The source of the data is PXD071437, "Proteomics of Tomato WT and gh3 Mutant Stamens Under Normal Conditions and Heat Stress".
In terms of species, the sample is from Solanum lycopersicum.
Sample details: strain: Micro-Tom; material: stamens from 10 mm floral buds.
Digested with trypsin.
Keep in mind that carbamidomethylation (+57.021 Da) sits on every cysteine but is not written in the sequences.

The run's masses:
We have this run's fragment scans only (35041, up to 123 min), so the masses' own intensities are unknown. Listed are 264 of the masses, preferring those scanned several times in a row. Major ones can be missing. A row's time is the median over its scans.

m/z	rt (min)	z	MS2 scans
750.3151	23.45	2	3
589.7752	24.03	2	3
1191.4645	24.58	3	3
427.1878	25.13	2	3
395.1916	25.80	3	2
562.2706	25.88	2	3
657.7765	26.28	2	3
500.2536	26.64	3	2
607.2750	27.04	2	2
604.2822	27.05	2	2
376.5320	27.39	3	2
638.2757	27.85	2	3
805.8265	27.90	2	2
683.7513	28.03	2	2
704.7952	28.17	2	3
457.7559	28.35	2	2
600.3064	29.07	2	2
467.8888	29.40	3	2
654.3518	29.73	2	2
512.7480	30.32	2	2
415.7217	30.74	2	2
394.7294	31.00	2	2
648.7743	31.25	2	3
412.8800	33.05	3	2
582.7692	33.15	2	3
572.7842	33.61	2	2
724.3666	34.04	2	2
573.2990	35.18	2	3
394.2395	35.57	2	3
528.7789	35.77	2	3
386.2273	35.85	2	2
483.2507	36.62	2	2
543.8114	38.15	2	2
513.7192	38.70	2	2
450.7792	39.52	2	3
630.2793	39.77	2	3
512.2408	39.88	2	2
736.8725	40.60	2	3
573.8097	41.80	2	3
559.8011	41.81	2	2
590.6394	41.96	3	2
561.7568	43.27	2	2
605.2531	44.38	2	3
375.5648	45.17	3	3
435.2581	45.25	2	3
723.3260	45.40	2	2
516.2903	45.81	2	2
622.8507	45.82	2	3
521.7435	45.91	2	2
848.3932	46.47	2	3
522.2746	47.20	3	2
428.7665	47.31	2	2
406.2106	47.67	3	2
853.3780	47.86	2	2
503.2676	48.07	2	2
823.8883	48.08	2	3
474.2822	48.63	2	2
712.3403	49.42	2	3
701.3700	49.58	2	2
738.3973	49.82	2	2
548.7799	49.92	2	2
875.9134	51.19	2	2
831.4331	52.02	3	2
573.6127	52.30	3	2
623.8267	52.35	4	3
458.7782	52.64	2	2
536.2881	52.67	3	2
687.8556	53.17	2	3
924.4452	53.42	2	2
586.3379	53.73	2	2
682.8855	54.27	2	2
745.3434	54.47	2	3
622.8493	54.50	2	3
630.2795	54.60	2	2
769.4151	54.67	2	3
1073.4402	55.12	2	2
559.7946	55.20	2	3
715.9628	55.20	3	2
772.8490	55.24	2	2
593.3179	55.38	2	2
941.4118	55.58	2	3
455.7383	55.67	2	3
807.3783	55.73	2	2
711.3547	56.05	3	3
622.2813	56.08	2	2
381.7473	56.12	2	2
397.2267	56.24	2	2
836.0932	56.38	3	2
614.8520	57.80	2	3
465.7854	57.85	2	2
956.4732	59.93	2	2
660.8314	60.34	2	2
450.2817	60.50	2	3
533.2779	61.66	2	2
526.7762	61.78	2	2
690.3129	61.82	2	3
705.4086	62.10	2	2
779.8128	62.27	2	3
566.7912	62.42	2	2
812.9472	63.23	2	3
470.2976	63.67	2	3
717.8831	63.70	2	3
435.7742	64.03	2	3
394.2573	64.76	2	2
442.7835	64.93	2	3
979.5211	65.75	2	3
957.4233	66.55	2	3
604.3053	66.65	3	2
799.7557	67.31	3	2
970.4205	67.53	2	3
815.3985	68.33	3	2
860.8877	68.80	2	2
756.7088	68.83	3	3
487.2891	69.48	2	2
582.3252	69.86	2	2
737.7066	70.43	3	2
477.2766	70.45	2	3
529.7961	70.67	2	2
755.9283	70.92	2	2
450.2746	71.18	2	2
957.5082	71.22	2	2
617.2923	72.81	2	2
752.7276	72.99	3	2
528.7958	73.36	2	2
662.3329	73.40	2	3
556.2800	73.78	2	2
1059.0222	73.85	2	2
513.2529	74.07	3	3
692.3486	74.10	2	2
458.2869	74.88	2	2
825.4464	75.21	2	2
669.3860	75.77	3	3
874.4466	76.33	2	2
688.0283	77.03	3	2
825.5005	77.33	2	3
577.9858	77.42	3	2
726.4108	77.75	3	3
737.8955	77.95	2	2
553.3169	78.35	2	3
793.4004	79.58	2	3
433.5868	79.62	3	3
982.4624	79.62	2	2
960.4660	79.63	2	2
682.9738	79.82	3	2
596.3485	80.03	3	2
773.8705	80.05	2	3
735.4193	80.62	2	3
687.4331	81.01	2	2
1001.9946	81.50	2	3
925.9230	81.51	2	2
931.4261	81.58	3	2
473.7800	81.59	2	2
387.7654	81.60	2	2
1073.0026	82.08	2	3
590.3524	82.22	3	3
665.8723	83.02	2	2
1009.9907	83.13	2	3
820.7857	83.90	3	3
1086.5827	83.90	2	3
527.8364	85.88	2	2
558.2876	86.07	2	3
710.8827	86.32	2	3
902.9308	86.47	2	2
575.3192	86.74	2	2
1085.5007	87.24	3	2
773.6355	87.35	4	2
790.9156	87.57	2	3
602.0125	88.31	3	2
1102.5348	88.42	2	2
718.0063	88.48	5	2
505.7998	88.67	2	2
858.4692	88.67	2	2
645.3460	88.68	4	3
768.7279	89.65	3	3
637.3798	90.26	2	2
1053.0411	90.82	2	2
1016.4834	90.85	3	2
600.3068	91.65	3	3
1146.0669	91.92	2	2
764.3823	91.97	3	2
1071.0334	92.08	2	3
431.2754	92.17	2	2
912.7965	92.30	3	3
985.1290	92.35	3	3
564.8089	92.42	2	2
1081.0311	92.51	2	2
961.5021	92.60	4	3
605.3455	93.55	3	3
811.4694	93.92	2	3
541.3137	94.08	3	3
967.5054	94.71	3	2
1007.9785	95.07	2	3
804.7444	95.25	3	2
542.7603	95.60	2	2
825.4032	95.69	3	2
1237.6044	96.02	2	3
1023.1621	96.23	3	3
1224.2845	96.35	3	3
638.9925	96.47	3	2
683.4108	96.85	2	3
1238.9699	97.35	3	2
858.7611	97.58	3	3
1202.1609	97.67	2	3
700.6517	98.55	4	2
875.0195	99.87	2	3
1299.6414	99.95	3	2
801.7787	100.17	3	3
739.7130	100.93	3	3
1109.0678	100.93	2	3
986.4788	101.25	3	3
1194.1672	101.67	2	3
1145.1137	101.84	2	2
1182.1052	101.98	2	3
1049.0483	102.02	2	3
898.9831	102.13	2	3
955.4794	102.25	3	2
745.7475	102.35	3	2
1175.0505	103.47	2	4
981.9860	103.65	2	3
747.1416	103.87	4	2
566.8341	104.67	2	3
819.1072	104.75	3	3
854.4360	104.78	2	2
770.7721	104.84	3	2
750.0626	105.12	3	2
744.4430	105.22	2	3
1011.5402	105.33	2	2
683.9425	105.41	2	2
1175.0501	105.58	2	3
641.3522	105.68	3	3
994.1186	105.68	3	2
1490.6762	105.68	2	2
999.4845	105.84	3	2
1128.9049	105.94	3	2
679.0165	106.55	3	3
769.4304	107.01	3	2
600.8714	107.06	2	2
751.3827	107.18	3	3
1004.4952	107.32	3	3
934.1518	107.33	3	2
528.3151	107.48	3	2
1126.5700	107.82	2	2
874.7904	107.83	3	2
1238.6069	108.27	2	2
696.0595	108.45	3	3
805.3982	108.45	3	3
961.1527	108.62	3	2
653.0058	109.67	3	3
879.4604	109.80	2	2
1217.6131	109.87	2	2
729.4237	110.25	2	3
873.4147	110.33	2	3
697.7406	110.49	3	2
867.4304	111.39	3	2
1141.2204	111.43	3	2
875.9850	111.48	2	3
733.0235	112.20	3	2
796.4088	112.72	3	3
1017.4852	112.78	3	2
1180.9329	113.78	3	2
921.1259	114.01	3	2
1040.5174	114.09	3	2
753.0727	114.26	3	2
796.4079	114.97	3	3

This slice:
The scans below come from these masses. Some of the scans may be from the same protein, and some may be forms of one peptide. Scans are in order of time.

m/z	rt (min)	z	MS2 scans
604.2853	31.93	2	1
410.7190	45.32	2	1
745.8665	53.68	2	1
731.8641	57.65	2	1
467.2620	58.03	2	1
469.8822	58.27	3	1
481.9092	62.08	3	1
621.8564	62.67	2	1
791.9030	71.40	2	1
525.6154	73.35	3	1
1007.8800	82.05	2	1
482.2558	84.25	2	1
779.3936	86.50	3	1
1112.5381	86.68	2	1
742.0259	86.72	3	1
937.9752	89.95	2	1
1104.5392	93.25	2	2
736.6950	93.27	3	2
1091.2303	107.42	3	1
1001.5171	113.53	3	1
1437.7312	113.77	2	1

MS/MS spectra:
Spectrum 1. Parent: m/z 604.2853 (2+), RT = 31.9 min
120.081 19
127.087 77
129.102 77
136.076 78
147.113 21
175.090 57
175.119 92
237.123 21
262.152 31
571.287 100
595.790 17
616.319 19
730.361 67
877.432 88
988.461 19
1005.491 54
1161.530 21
Best match: AMQFNQQNAR
ID confidence: almost certain
Matched peaks: 120.08 -> imm F, 175.09 -> a2, 175.12 -> y1, 616.32 -> y5, 730.36 -> y6, 877.43 -> y7, 988.46 -> y8-NH3, 1005.49 -> y8

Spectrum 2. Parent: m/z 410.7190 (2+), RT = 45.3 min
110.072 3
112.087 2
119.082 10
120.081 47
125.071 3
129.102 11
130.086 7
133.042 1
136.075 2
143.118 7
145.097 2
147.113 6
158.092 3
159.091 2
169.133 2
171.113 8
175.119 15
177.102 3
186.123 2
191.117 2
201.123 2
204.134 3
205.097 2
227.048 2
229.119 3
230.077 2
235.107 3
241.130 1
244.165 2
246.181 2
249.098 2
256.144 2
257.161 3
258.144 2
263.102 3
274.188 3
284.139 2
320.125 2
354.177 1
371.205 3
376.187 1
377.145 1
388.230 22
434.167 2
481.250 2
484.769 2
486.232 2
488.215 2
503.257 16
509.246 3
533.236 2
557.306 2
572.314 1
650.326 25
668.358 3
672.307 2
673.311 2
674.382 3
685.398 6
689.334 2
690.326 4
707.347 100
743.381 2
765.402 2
Best match: IGFDNVR
ID confidence: almost certain
Matched peaks: 112.09 -> imm R-NH3, 120.08 -> imm F, 143.12 -> a2, 158.09 -> y1-NH3, 171.11 -> b2, 175.12 -> y1, 177.10 -> internal-GF-CO, 205.10 -> internal-GF, 230.08 -> internal-DN, 235.11 -> internal-FD-CO, 257.16 -> y2-NH3, 263.10 -> internal-FD, 274.19 -> y2, 320.13 -> internal-GFD, 354.18 -> y6++, 371.21 -> y3-NH3, 377.15 -> internal-FDN, 388.23 -> y3, 434.17 -> internal-GFDN, 486.23 -> y4-NH3, 503.26 -> y4, 650.33 -> y5, 689.33 -> y6-H2O, 690.33 -> y6-NH3, 707.35 -> y6

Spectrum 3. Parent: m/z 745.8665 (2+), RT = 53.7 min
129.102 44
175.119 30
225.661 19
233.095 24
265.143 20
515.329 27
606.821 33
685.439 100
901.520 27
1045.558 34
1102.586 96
Best match: MEQGGSTDGILQVR
ID confidence: highly likely
Matched peaks: 175.12 -> y1, 233.10 -> a2, 515.33 -> y4, 606.82 -> y12-H2O++, 685.44 -> y6, 901.52 -> y8, 1045.56 -> y10, 1102.59 -> y11

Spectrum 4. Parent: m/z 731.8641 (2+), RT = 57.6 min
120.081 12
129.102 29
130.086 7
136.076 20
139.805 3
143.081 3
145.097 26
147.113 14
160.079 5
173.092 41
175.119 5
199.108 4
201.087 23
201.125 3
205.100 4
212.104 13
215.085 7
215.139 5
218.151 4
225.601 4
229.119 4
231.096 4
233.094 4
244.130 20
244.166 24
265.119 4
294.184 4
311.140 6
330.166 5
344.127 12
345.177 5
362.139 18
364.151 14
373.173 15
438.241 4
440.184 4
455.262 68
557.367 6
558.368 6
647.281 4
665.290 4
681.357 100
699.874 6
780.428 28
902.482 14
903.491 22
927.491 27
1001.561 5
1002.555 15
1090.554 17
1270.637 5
Best match: TAAEYFVPEPNPK
ID confidence: almost certain
Matched peaks: 120.08 -> imm F, 129.10 -> y1-H2O, 130.09 -> y1-NH3, 136.08 -> imm Y, 143.08 -> internal-AA, 145.10 -> a2, 147.11 -> y1, 173.09 -> b2, 201.09 -> internal-AE, 212.10 -> internal-PN, 244.13 -> b3, 244.17 -> y2, 311.14 -> internal-YF, 345.18 -> a4, 364.15 -> internal-AEY, 373.17 -> b4, 440.18 -> internal-EYF, 455.26 -> y4, 665.29 -> b6-H2O, 681.36 -> y6, 780.43 -> y7, 927.49 -> y8, 1090.55 -> y9

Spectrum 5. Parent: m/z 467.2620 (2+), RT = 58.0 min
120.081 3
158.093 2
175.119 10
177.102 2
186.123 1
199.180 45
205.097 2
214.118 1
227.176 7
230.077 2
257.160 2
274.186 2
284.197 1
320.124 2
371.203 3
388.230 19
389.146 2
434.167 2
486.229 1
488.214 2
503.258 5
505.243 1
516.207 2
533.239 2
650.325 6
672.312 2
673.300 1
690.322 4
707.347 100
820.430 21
Compared with scan 2, the neutral mass is about 113.09 Da heavier. Recurring here: that scan's y1, y2, y3, y4, y5 and y6. Moved by the same mass: that scan's b2 to 284.20 (b3 here).
Best match: IIGFDNVR
ID confidence: almost certain
Matched peaks: 120.08 -> imm F, 158.09 -> y1-NH3, 175.12 -> y1, 177.10 -> internal-GF-CO, 186.12 -> internal-NV-CO, 199.18 -> a2, 205.10 -> internal-GF, 214.12 -> internal-NV, 227.18 -> b2, 230.08 -> internal-DN, 257.16 -> y2-NH3, 274.19 -> y2, 284.20 -> b3, 320.12 -> internal-GFD, 371.20 -> y3-NH3, 388.23 -> y3, 434.17 -> internal-GFDN, 486.23 -> y4-NH3, 503.26 -> y4, 650.33 -> y5, 690.32 -> y6-NH3, 707.35 -> y6, 820.43 -> y7

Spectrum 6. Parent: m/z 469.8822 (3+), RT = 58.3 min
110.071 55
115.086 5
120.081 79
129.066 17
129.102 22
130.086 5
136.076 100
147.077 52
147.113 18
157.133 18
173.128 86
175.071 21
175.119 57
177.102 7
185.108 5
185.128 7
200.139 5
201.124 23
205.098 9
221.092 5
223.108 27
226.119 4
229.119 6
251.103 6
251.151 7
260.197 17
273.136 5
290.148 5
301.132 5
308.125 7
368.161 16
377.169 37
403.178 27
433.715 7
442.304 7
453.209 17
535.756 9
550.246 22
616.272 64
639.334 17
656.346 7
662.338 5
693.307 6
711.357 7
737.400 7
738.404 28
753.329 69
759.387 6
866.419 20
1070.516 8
Best match: SSYGFIHYYDR
ID confidence: almost certain
Matched peaks: 110.07 -> imm H, 120.08 -> imm F, 136.08 -> imm Y, 147.08 -> a2, 175.07 -> b2, 175.12 -> y1, 177.10 -> internal-GF-CO, 205.10 -> internal-GF, 221.09 -> internal-YG, 223.11 -> internal-SY-CO, 251.10 -> internal-SY, 251.15 -> internal-IH, 273.14 -> internal-HY-CO, 290.15 -> y2, 301.13 -> internal-HY, 308.13 -> internal-SYG, 368.16 -> y5-H2O++, 377.17 -> y5++, 433.72 -> y6++, 453.21 -> y3, 535.76 -> y8++, 616.27 -> y4, 753.33 -> y5, 866.42 -> y6, 1070.52 -> y8
Another precursor seems to contribute: RMDFVPDESAIK, 3+, precursor 469.90. Ions: 147.11 -> y1, 260.20 -> y2, 403.18 -> b3, 550.25 -> b4, 662.34 -> y6, 759.39 -> y7

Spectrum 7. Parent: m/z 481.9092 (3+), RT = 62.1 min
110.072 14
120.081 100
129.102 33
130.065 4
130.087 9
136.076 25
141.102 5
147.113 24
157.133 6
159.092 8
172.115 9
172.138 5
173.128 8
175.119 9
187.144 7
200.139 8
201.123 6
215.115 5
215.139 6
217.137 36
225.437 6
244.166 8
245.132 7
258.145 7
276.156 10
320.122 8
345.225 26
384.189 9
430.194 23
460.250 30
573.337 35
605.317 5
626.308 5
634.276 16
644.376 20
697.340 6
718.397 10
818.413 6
Best match: KGEDPVALWDDAK
ID confidence: highly likely
Matched peaks: 129.10 -> y1-H2O, 130.09 -> y1-NH3, 147.11 -> y1, 159.09 -> imm W, 200.14 -> y2-H2O, 201.12 -> y2-NH3, 430.19 -> b4, 626.31 -> b6, 634.28 -> y5, 697.34 -> b7, 818.41 -> y7

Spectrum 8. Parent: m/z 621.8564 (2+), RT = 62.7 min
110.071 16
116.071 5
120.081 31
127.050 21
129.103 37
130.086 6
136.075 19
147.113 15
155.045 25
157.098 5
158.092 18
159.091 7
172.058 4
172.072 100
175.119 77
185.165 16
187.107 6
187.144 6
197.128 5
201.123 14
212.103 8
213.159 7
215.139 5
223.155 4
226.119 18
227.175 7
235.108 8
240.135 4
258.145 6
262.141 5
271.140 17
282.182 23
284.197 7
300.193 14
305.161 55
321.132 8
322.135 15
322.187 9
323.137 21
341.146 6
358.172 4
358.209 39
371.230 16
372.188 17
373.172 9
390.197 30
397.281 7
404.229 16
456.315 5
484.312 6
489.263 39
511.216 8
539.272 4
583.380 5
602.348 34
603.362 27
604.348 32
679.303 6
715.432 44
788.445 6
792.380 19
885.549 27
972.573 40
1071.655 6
Best match: GNVSGILLVQDK
ID confidence: almost certain
Matched peaks: 129.10 -> y1-H2O, 130.09 -> y1-NH3, 147.11 -> y1, 155.05 -> b2-NH3, 172.07 -> b2, 240.14 -> internal-SGI-H2O, 258.15 -> internal-SGI, 262.14 -> y2, 271.14 -> b3, 284.20 -> internal-GIL, 341.15 -> b4-NH3, 358.17 -> b4, 371.23 -> internal-SGIL, 372.19 -> y3-H2O, 373.17 -> y3-NH3, 390.20 -> y3, 397.28 -> internal-GILL, 489.26 -> y4, 602.35 -> y5, 715.43 -> y6, 885.55 -> y8, 972.57 -> y9, 1071.66 -> y10

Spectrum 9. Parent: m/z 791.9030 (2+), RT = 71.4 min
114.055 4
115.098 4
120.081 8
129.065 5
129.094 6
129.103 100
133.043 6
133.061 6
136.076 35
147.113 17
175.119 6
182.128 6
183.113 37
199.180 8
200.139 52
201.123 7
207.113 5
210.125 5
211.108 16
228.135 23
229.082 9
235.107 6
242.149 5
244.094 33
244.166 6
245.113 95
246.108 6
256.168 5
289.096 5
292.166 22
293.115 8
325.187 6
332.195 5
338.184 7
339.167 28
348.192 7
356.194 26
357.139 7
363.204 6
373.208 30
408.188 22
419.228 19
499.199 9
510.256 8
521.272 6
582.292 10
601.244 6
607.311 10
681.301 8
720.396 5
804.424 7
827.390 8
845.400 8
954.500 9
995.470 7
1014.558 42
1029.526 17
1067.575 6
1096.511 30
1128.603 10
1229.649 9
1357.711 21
Best match: QVQCISFIAYKPE
ID confidence: almost certain
Matched peaks: 120.08 -> imm F, 133.04 -> imm C(cam), 136.08 -> imm Y, 183.11 -> internal-IS-H2O, 200.14 -> a2, 201.12 -> internal-IS, 207.11 -> internal-SF-CO, 210.13 -> b2-H2O, 211.11 -> b2-NH3, 228.14 -> b2, 235.11 -> internal-SF, 245.11 -> y2, 289.10 -> internal-QC, 292.17 -> internal-YK, 332.20 -> internal-FIA, 338.18 -> b3-H2O, 339.17 -> b3-NH3, 348.19 -> internal-ISF, 356.19 -> b3, 363.20 -> internal-AYK, 373.21 -> y3, 419.23 -> internal-SFIA, 499.20 -> b4-NH3, 607.31 -> y5, 720.40 -> y6, 845.40 -> b7-H2O, 954.50 -> y8, 1029.53 -> b9-H2O, 1067.58 -> y9

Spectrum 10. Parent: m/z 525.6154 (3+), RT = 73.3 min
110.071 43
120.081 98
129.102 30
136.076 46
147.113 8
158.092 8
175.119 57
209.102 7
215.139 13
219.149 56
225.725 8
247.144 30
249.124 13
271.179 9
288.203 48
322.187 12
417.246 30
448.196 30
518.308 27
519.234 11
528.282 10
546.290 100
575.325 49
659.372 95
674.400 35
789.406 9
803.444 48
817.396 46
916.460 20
Best match: YFHALGAGVIEEIR
ID confidence: almost certain
Matched peaks: 110.07 -> imm H, 120.08 -> imm F, 136.08 -> imm Y, 158.09 -> y1-NH3, 175.12 -> y1, 209.10 -> internal-HA, 271.18 -> y2-NH3, 288.20 -> y2, 322.19 -> internal-HAL, 417.25 -> y3, 448.20 -> b3, 519.23 -> b4, 528.28 -> y4-H2O, 546.29 -> y4, 659.37 -> y5, 789.41 -> a8, 817.40 -> b8, 916.46 -> b9

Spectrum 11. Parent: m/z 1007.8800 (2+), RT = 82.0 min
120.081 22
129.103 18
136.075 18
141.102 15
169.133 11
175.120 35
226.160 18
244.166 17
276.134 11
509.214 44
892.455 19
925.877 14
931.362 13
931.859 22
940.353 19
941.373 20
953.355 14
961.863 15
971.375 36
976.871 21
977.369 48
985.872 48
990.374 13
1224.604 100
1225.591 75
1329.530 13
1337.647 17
Best match: none found

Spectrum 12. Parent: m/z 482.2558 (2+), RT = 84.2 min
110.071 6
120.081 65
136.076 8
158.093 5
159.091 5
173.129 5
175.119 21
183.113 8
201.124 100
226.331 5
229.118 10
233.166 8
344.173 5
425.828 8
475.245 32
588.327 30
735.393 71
Best match: DLFLNWR
ID confidence: almost certain
Matched peaks: 120.08 -> imm F, 158.09 -> y1-NH3, 159.09 -> imm W, 175.12 -> y1, 201.12 -> a2, 229.12 -> b2, 344.17 -> y2-NH3, 475.25 -> y3, 588.33 -> y4, 735.39 -> y5

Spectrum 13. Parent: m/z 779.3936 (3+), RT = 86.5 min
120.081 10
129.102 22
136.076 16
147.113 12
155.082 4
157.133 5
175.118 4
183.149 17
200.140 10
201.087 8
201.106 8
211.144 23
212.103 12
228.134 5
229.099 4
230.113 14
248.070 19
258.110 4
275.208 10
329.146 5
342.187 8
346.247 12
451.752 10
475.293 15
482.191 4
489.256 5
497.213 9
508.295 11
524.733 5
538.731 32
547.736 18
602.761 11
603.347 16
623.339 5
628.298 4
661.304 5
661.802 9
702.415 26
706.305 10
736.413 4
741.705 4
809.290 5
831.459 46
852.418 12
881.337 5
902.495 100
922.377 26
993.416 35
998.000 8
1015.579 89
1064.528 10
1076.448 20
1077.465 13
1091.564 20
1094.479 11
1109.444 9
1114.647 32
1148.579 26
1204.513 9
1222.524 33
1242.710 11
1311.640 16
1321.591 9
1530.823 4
Best match: LPMFGCTDATQVLAEVQEAKK
ID confidence: highly likely
Competing matches: PLMFGCTDATQVLAEVQEAKK [less likely]
Matched peaks for the first candidate: 120.08 -> imm F, 129.10 -> y1-H2O, 147.11 -> y1, 183.15 -> a2, 200.14 -> internal-AK, 201.09 -> internal-AE, 201.11 -> internal-PM-CO, 211.14 -> b2, 212.10 -> internal-TQ-H2O, 228.13 -> internal-QV, 229.10 -> internal-PM, 230.11 -> internal-TQ, 258.11 -> internal-QE, 275.21 -> y2, 329.15 -> internal-QEA, 342.19 -> b3, 346.25 -> y3, 451.75 -> y8++, 475.29 -> y4, 489.26 -> b4, 508.30 -> y9++, 603.35 -> y5, 702.42 -> y6, 706.31 -> b6, 831.46 -> y7, 902.50 -> y8, 922.38 -> b8, 993.42 -> b9, 998.00 -> y18++, 1015.58 -> y9, 1076.45 -> b10-H2O, 1094.48 -> b10, 1114.65 -> y10, 1204.51 -> b11-H2O, 1222.52 -> b11, 1242.71 -> y11, 1321.59 -> b12
Another precursor seems to contribute: SCYGPEEIGMFLR, 2+, precursor 779.86. Ions: 175.12 -> y1, 248.07 -> b2, 623.34 -> y5, 736.41 -> y6, 1091.56 -> y9, 1148.58 -> y10, 1311.64 -> y11

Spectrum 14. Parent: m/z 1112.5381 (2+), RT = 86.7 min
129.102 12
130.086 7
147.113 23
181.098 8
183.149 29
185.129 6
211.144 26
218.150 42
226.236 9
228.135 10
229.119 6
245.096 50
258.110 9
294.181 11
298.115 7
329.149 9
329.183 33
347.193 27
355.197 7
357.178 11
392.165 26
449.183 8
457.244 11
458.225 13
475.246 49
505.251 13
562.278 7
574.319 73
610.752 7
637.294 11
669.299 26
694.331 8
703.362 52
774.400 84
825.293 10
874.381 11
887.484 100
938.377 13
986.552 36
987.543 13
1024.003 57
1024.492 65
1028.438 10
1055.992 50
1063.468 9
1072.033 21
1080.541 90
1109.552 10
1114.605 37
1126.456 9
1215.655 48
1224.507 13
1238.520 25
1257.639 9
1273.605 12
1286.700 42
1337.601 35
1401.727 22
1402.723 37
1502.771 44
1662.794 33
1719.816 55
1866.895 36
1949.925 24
Best match: LPM(+15.99)FGCTDATQVLAEVQEAK
ID confidence: almost certain
Matched peaks: 129.10 -> y1-H2O, 130.09 -> y1-NH3, 147.11 -> y1, 183.15 -> a2, 185.13 -> internal-LA, 211.14 -> b2, 218.15 -> y2, 228.14 -> internal-QV, 229.12 -> internal-EV, 245.10 -> internal-PM(+15.99), 258.11 -> internal-QE, 294.18 -> b3-CH4SO, 329.15 -> internal-QEA, 329.18 -> y3-H2O, 347.19 -> y3, 357.18 -> internal-EVQ, 392.17 -> internal-PM(+15.99)F, 449.18 -> internal-PM(+15.99)FG, 457.24 -> y4-H2O, 458.23 -> y4-NH3, 475.25 -> y4, 505.25 -> b4, 574.32 -> y5, 703.36 -> y6, 774.40 -> y7, 874.38 -> b8-CH4SO, 887.48 -> y8, 938.38 -> b8, 986.55 -> y9, 1055.99 -> y19++, 1080.54 -> precursor-CH4SO++, 1114.61 -> y10, 1215.66 -> y11, 1238.52 -> b11, 1286.70 -> y12, 1337.60 -> b12, 1401.73 -> y13, 1402.72 -> y13 isotope, 1502.77 -> y14, 1662.79 -> y15, 1719.82 -> y16, 1866.90 -> y17, 1949.93 -> y18-CH4SO

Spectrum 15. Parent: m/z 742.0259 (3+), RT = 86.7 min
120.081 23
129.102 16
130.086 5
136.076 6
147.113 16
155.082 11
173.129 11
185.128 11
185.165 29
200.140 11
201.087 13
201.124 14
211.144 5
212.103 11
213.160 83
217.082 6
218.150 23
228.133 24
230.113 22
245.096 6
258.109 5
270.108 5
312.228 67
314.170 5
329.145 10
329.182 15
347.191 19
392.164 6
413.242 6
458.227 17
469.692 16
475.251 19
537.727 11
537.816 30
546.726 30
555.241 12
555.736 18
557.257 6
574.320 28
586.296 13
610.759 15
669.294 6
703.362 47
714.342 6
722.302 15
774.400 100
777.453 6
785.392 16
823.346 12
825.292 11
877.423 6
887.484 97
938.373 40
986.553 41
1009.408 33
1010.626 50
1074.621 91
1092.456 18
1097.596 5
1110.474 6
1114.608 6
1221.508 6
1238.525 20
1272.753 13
Same neutral mass as scan 14, in a different charge state and at about the same time. Shared peaks include scan 14's y3, y4, y5, y6, y7, y8, y9 and y10.
Best match: LPM(+15.99)FGCTDATQVLAEVQEAK
ID confidence: almost certain
Matched peaks: 120.08 -> imm F, 129.10 -> y1-H2O, 130.09 -> y1-NH3, 147.11 -> y1, 185.13 -> internal-LA, 200.14 -> y2-H2O, 201.09 -> internal-AE, 201.12 -> y2-NH3, 211.14 -> b2, 212.10 -> internal-TQ-H2O, 217.08 -> internal-TD, 218.15 -> y2, 228.13 -> internal-QV, 230.11 -> internal-TQ, 245.10 -> internal-PM(+15.99), 258.11 -> internal-QE, 314.17 -> internal-LAE, 329.15 -> internal-QEA, 329.18 -> y3-H2O, 347.19 -> y3, 392.16 -> internal-PM(+15.99)F, 413.24 -> internal-VLAE, 458.23 -> y4-NH3, 475.25 -> y4, 574.32 -> y5, 703.36 -> y6, 722.30 -> b6, 774.40 -> y7, 823.35 -> b7, 887.48 -> y8, 938.37 -> b8, 986.55 -> y9, 1009.41 -> b9, 1092.46 -> b10-H2O, 1114.61 -> y10, 1238.53 -> b11
Another precursor seems to contribute: LVVVPTVTM(+15.99)LGVIK, 2+, precursor 742.96. Ions: 213.16 -> b2, 312.23 -> b3, 777.45 -> y7, 1074.62 -> y10, 1272.75 -> y12

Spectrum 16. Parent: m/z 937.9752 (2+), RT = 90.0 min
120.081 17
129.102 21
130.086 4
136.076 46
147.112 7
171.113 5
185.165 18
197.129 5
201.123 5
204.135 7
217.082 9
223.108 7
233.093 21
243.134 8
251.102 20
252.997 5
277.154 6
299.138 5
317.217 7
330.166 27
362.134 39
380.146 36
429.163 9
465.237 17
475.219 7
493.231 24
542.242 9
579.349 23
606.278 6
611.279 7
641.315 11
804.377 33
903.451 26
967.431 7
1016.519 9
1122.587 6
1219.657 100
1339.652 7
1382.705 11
Best match: YSELYPTDDLVYVIGK
ID confidence: almost certain
Matched peaks: 129.10 -> y1-H2O, 130.09 -> y1-NH3, 136.08 -> imm Y, 147.11 -> y1, 171.11 -> internal-IG, 204.14 -> y2, 217.08 -> internal-SE, 223.11 -> a2, 233.09 -> b2-H2O, 243.13 -> internal-EL, 251.10 -> b2, 277.15 -> internal-LY, 317.22 -> y3, 330.17 -> internal-SEL, 362.13 -> b3-H2O, 380.15 -> b3, 429.16 -> internal-PTDD, 465.24 -> a4, 475.22 -> b4-H2O, 493.23 -> b4, 542.24 -> internal-PTDDL, 579.35 -> y5, 641.32 -> internal-PTDDLV, 1122.59 -> y10, 1219.66 -> y11, 1382.71 -> y12

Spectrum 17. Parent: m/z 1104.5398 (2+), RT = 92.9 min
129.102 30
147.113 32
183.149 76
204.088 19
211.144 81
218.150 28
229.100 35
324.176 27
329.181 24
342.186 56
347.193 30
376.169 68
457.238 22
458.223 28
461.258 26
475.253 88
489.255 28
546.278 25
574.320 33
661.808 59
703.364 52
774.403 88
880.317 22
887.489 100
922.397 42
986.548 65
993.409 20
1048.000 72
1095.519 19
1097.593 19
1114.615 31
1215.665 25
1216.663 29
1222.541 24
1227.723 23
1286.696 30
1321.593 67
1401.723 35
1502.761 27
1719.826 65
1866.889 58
Compared with scan 15, the neutral mass is about 15.99 Da lighter. Recurring here: scan 15's y3, y4, y5, y6, y7, y8, y9 and y10. Shifted by that mass: scan 15's b9 to 993.41, b11 to 1222.54.
Best match: LPMFGCTDATQVLAEVQEAK
ID confidence: almost certain
Matched peaks: 129.10 -> y1-H2O, 147.11 -> y1, 183.15 -> a2, 211.14 -> b2, 218.15 -> y2, 229.10 -> internal-PM, 324.18 -> b3-H2O, 329.18 -> y3-H2O, 342.19 -> b3, 347.19 -> y3, 376.17 -> internal-PMF, 457.24 -> y4-H2O, 458.22 -> y4-NH3, 461.26 -> a4, 475.25 -> y4, 489.26 -> b4, 546.28 -> b5, 574.32 -> y5, 703.36 -> y6, 774.40 -> y7, 887.49 -> y8, 986.55 -> y9, 993.41 -> b9, 1048.00 -> y19++, 1097.59 -> y10-NH3, 1114.62 -> y10, 1215.67 -> y11, 1216.66 -> y11 isotope, 1222.54 -> b11, 1286.70 -> y12, 1321.59 -> b12, 1401.72 -> y13, 1502.76 -> y14, 1719.83 -> y16, 1866.89 -> y17

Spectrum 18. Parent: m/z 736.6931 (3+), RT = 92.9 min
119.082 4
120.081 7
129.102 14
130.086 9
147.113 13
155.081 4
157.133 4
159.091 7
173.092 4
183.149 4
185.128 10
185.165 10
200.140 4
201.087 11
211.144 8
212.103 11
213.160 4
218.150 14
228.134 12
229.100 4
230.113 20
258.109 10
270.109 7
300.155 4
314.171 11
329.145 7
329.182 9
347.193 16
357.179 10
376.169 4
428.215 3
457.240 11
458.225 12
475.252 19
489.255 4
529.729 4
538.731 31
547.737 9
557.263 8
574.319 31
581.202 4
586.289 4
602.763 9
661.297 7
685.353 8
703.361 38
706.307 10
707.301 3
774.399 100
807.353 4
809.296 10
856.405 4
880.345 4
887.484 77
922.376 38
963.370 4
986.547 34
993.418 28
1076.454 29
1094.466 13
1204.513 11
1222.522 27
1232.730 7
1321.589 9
The same neutral mass as scan 17, at another charge and at about the same time. The peaks in common include scan 17's y2, y3, y4, y5, y6, y7, y8 and y9.
Best match: LPMFGCTDATQVLAEVQEAK
ID confidence: almost certain
Matched peaks: 120.08 -> imm F, 129.10 -> y1-H2O, 130.09 -> y1-NH3, 147.11 -> y1, 155.08 -> internal-AT-H2O, 157.13 -> internal-LA-CO, 173.09 -> internal-AT, 183.15 -> a2, 185.13 -> internal-LA, 185.17 -> internal-VL-CO, 200.14 -> y2-H2O, 201.09 -> internal-AE, 211.14 -> b2, 212.10 -> internal-TQ-H2O, 213.16 -> internal-VL, 218.15 -> y2, 228.13 -> internal-QV, 229.10 -> internal-PM, 230.11 -> internal-TQ, 258.11 -> internal-QE, 300.16 -> internal-AEV, 314.17 -> internal-LAE, 329.15 -> internal-QEA, 329.18 -> y3-H2O, 347.19 -> y3, 357.18 -> internal-EVQ, 376.17 -> internal-PMF, 428.22 -> internal-AEVQ, 457.24 -> y4-H2O, 458.23 -> y4-NH3, 475.25 -> y4, 489.26 -> b4, 574.32 -> y5, 685.35 -> y6-H2O, 703.36 -> y6, 706.31 -> b6, 774.40 -> y7, 807.35 -> b7, 887.48 -> y8, 922.38 -> b8, 986.55 -> y9, 993.42 -> b9, 1076.45 -> b10-H2O, 1094.47 -> b10, 1204.51 -> b11-H2O, 1222.52 -> b11, 1321.59 -> b12

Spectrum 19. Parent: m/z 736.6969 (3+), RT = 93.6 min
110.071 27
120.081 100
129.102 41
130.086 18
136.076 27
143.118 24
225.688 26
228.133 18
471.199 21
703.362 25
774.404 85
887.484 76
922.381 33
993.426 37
The same neutral mass as scan 17, at another charge. Recurring here: scan 17's b9, y6, y7 and y8.
Best match: LPMFGCTDATQVLAEVQEAK
ID confidence: highly likely
Matched peaks: 120.08 -> imm F, 129.10 -> y1-H2O, 130.09 -> y1-NH3, 228.13 -> internal-QV, 703.36 -> y6, 774.40 -> y7, 887.48 -> y8, 922.38 -> b8, 993.43 -> b9

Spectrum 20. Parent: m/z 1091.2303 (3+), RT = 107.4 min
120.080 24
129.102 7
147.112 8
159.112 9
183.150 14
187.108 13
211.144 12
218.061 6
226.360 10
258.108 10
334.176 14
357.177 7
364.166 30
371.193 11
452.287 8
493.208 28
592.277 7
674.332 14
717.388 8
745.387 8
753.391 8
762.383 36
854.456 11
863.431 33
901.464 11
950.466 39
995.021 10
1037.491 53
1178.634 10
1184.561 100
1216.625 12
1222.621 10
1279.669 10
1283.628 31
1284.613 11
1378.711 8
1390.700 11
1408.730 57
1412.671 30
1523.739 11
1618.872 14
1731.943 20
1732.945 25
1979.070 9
Best match: SVFVGNIHPQVTEPLLQEVFSSTGLVEGCK
ID confidence: almost certain
Matched peaks: 120.08 -> imm F, 129.10 -> y1-H2O, 147.11 -> y1, 159.11 -> a2, 183.15 -> internal-PL-CO, 187.11 -> b2, 211.14 -> internal-PL, 218.06 -> internal-GC, 258.11 -> internal-QE, 334.18 -> b3, 357.18 -> internal-QEV, 364.17 -> y3, 371.19 -> internal-LQE, 452.29 -> internal-PLLQ, 493.21 -> y4, 592.28 -> y5, 717.39 -> b7, 753.39 -> b14++, 762.38 -> y7, 854.46 -> b8, 863.43 -> y8, 950.47 -> y9, 995.02 -> b18++, 1037.49 -> y10, 1178.63 -> b11, 1184.56 -> y11, 1279.67 -> b12, 1283.63 -> y12, 1390.70 -> b13-H2O, 1408.73 -> b13, 1412.67 -> y13, 1618.87 -> b15, 1731.94 -> b16, 1732.95 -> b16 isotope

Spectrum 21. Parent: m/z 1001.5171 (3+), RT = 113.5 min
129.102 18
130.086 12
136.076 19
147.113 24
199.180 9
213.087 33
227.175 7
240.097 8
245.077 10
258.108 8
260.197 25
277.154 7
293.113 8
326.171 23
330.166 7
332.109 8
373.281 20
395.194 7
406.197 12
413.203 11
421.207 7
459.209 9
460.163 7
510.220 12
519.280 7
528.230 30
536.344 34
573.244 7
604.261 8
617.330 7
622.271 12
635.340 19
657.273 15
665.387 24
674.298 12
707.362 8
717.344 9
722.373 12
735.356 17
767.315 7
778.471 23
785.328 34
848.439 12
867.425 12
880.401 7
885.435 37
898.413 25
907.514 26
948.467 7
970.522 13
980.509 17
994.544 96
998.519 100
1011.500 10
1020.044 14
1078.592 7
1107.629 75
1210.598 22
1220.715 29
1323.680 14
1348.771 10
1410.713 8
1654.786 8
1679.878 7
Best match: KYETLSYLPDLSDEQLLSEIEYLLK
ID confidence: almost certain
Matched peaks: 129.10 -> y1-H2O, 130.09 -> y1-NH3, 136.08 -> imm Y, 147.11 -> y1, 199.18 -> internal-LL-CO, 213.09 -> internal-PD, 227.18 -> internal-LL, 240.10 -> internal-EQ-H2O, 245.08 -> internal-DE, 258.11 -> internal-EQ, 260.20 -> y2, 277.15 -> internal-YL, 293.11 -> internal-YE, 326.17 -> internal-LPD, 330.17 -> internal-LSE, 332.11 -> internal-SDE, 373.28 -> y3, 406.20 -> internal-IEY, 413.20 -> internal-PDLS, 421.21 -> b3, 459.21 -> internal-SEIE, 519.28 -> internal-IEYL, 528.23 -> internal-PDLSD, 536.34 -> y4, 617.33 -> b5-H2O, 635.34 -> b5, 657.27 -> internal-PDLSDE, 665.39 -> y5, 722.37 -> b6, 778.47 -> y6, 867.43 -> b7-H2O, 885.44 -> b7, 907.51 -> y7, 948.47 -> b16++, 970.52 -> a8, 980.51 -> b8-H2O, 994.54 -> y8, 998.52 -> b8, 1107.63 -> y9, 1210.60 -> b10, 1220.72 -> y10, 1323.68 -> b11, 1348.77 -> y11, 1410.71 -> b12, 1654.79 -> b14, 1679.88 -> y14

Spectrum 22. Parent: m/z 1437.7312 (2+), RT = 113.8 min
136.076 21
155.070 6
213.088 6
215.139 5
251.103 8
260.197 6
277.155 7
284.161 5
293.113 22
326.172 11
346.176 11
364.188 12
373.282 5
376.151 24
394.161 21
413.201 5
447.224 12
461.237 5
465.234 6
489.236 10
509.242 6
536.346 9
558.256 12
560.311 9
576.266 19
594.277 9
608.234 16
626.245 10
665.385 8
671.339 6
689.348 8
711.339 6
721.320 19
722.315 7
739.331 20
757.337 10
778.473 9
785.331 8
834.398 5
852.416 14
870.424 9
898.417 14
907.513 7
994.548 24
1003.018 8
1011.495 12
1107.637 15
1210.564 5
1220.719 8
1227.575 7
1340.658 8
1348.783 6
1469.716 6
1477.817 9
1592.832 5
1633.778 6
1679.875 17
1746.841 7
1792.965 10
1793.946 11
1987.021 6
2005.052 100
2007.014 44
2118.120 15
Compared with scan 21, the neutral mass is about 128.08 Da lighter. Shared peaks include scan 21's y5, y6, y7, y8, y9, y10, y11 and y14. Shifted by that mass: scan 21's b6 to 594.28 (b5 here), b7 to 757.34 (b6 here), b8 to 870.42 (b7 here).
Best match: YETLSYLPDLSDEQLLSEIEYLLK
ID confidence: almost certain
Matched peaks: 136.08 -> imm Y, 213.09 -> internal-PD, 215.14 -> internal-TL, 251.10 -> internal-SY, 260.20 -> y2, 277.16 -> internal-YL, 293.11 -> b2, 326.17 -> internal-LPD, 346.18 -> internal-LSY-H2O, 364.19 -> internal-LSY, 373.28 -> y3, 376.15 -> b3-H2O, 394.16 -> b3, 413.20 -> internal-PDLS, 461.24 -> internal-SYLP, 465.23 -> internal-TLSY, 489.24 -> b4-H2O, 536.35 -> y4, 576.27 -> b5-H2O, 594.28 -> b5, 665.39 -> y5, 739.33 -> b6-H2O, 757.34 -> b6, 778.47 -> y6, 852.42 -> b7-H2O, 870.42 -> b7, 907.51 -> y7, 994.55 -> y8, 1003.02 -> y17++, 1107.64 -> y9, 1220.72 -> y10, 1348.78 -> y11, 1477.82 -> y12, 1592.83 -> y13, 1679.88 -> y14, 1792.97 -> y15, 1987.02 -> y17-H2O, 2005.05 -> y17, 2118.12 -> y18

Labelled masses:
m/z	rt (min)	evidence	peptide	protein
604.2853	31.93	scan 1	AMQFNQQNAR	Calcium-binding EF hand family protein (A0A3Q7GB54)
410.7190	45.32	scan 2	IGFDNVR	RBCS3 (or a close relative)
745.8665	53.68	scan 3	MEQGGSTDGILQVR	Calcium-binding EF hand family protein (A0A3Q7GB54)
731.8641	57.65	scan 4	TAAEYFVPEPNPK	rhamnogalacturonan endolyase (A0A3Q7G5J3)
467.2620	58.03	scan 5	IIGFDNVR	RBCS3 (or a close relative)
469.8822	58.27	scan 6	SSYGFIHYYDR	RRM domain-containing protein (A0A3Q7GY69)
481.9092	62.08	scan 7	KGEDPVALWDDAK	rhamnogalacturonan endolyase (A0A3Q7G5J3)
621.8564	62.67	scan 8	GNVSGILLVQDK	rhamnogalacturonan endolyase (A0A3Q7G5J3)
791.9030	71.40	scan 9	QVQCISFIAYKPE	RBCS3 (or a close relative)
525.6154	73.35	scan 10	YFHALGAGVIEEIR	RRM domain-containing protein (A0A3Q7GY69)
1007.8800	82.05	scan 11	unassigned	-
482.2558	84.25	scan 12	DLFLNWR	Calcium-binding EF hand family protein (A0A3Q7GB54)
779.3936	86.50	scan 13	LPMFGCTDATQVLAEVQEAKK	RBCS3 (or a close relative)
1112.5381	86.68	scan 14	LPM(+15.99)FGCTDATQVLAEVQEAK	RBCS3 (or a close relative)
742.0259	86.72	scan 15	LPM(+15.99)FGCTDATQVLAEVQEAK	RBCS3 (or a close relative)
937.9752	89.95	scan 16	YSELYPTDDLVYVIGK	rhamnogalacturonan endolyase (A0A3Q7G5J3)
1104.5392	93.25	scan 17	LPMFGCTDATQVLAEVQEAK	RBCS3 (or a close relative)
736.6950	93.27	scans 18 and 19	LPMFGCTDATQVLAEVQEAK	RBCS3 (or a close relative)
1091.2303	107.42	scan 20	SVFVGNIHPQVTEPLLQEVFSSTGLVEGCK	RRM domain-containing protein (A0A3Q7GY69)
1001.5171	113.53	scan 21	KYETLSYLPDLSDEQLLSEIEYLLK	RBCS3 (or a close relative)
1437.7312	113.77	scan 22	YETLSYLPDLSDEQLLSEIEYLLK	RBCS3 (or a close relative)

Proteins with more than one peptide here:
- Scans 1, 3 and 12: 3 peptides of Calcium-binding EF hand family protein (A0A3Q7GB54). These scans cover residues 405-411, 520-529 and 658-671 of its 998 residues.
- Scans 2, 5, 9, 13, 14, 15, 17, 18, 19, 21 and 22: 7 peptides of Ribulose bisphosphate carboxylase small subunit, chloroplastic 3 (RBCS3, P07180). These scans cover residues 68-92, 129-149 and 158-178 of its 180 residues. Each could also come from a close relative.
- Scans 4, 7, 8 and 16: 4 peptides of rhamnogalacturonan endolyase (A0A3Q7G5J3). These scans cover residues 872-884, 911-922, 1028-1040 and 1062-1077 of its 1240 residues.
- Scans 6, 10 and 20: 3 peptides of RRM domain-containing protein (LOC101265651, A0A3Q7GY69). These scans cover residues 55-84, 91-101 and 279-292 of its 417 residues.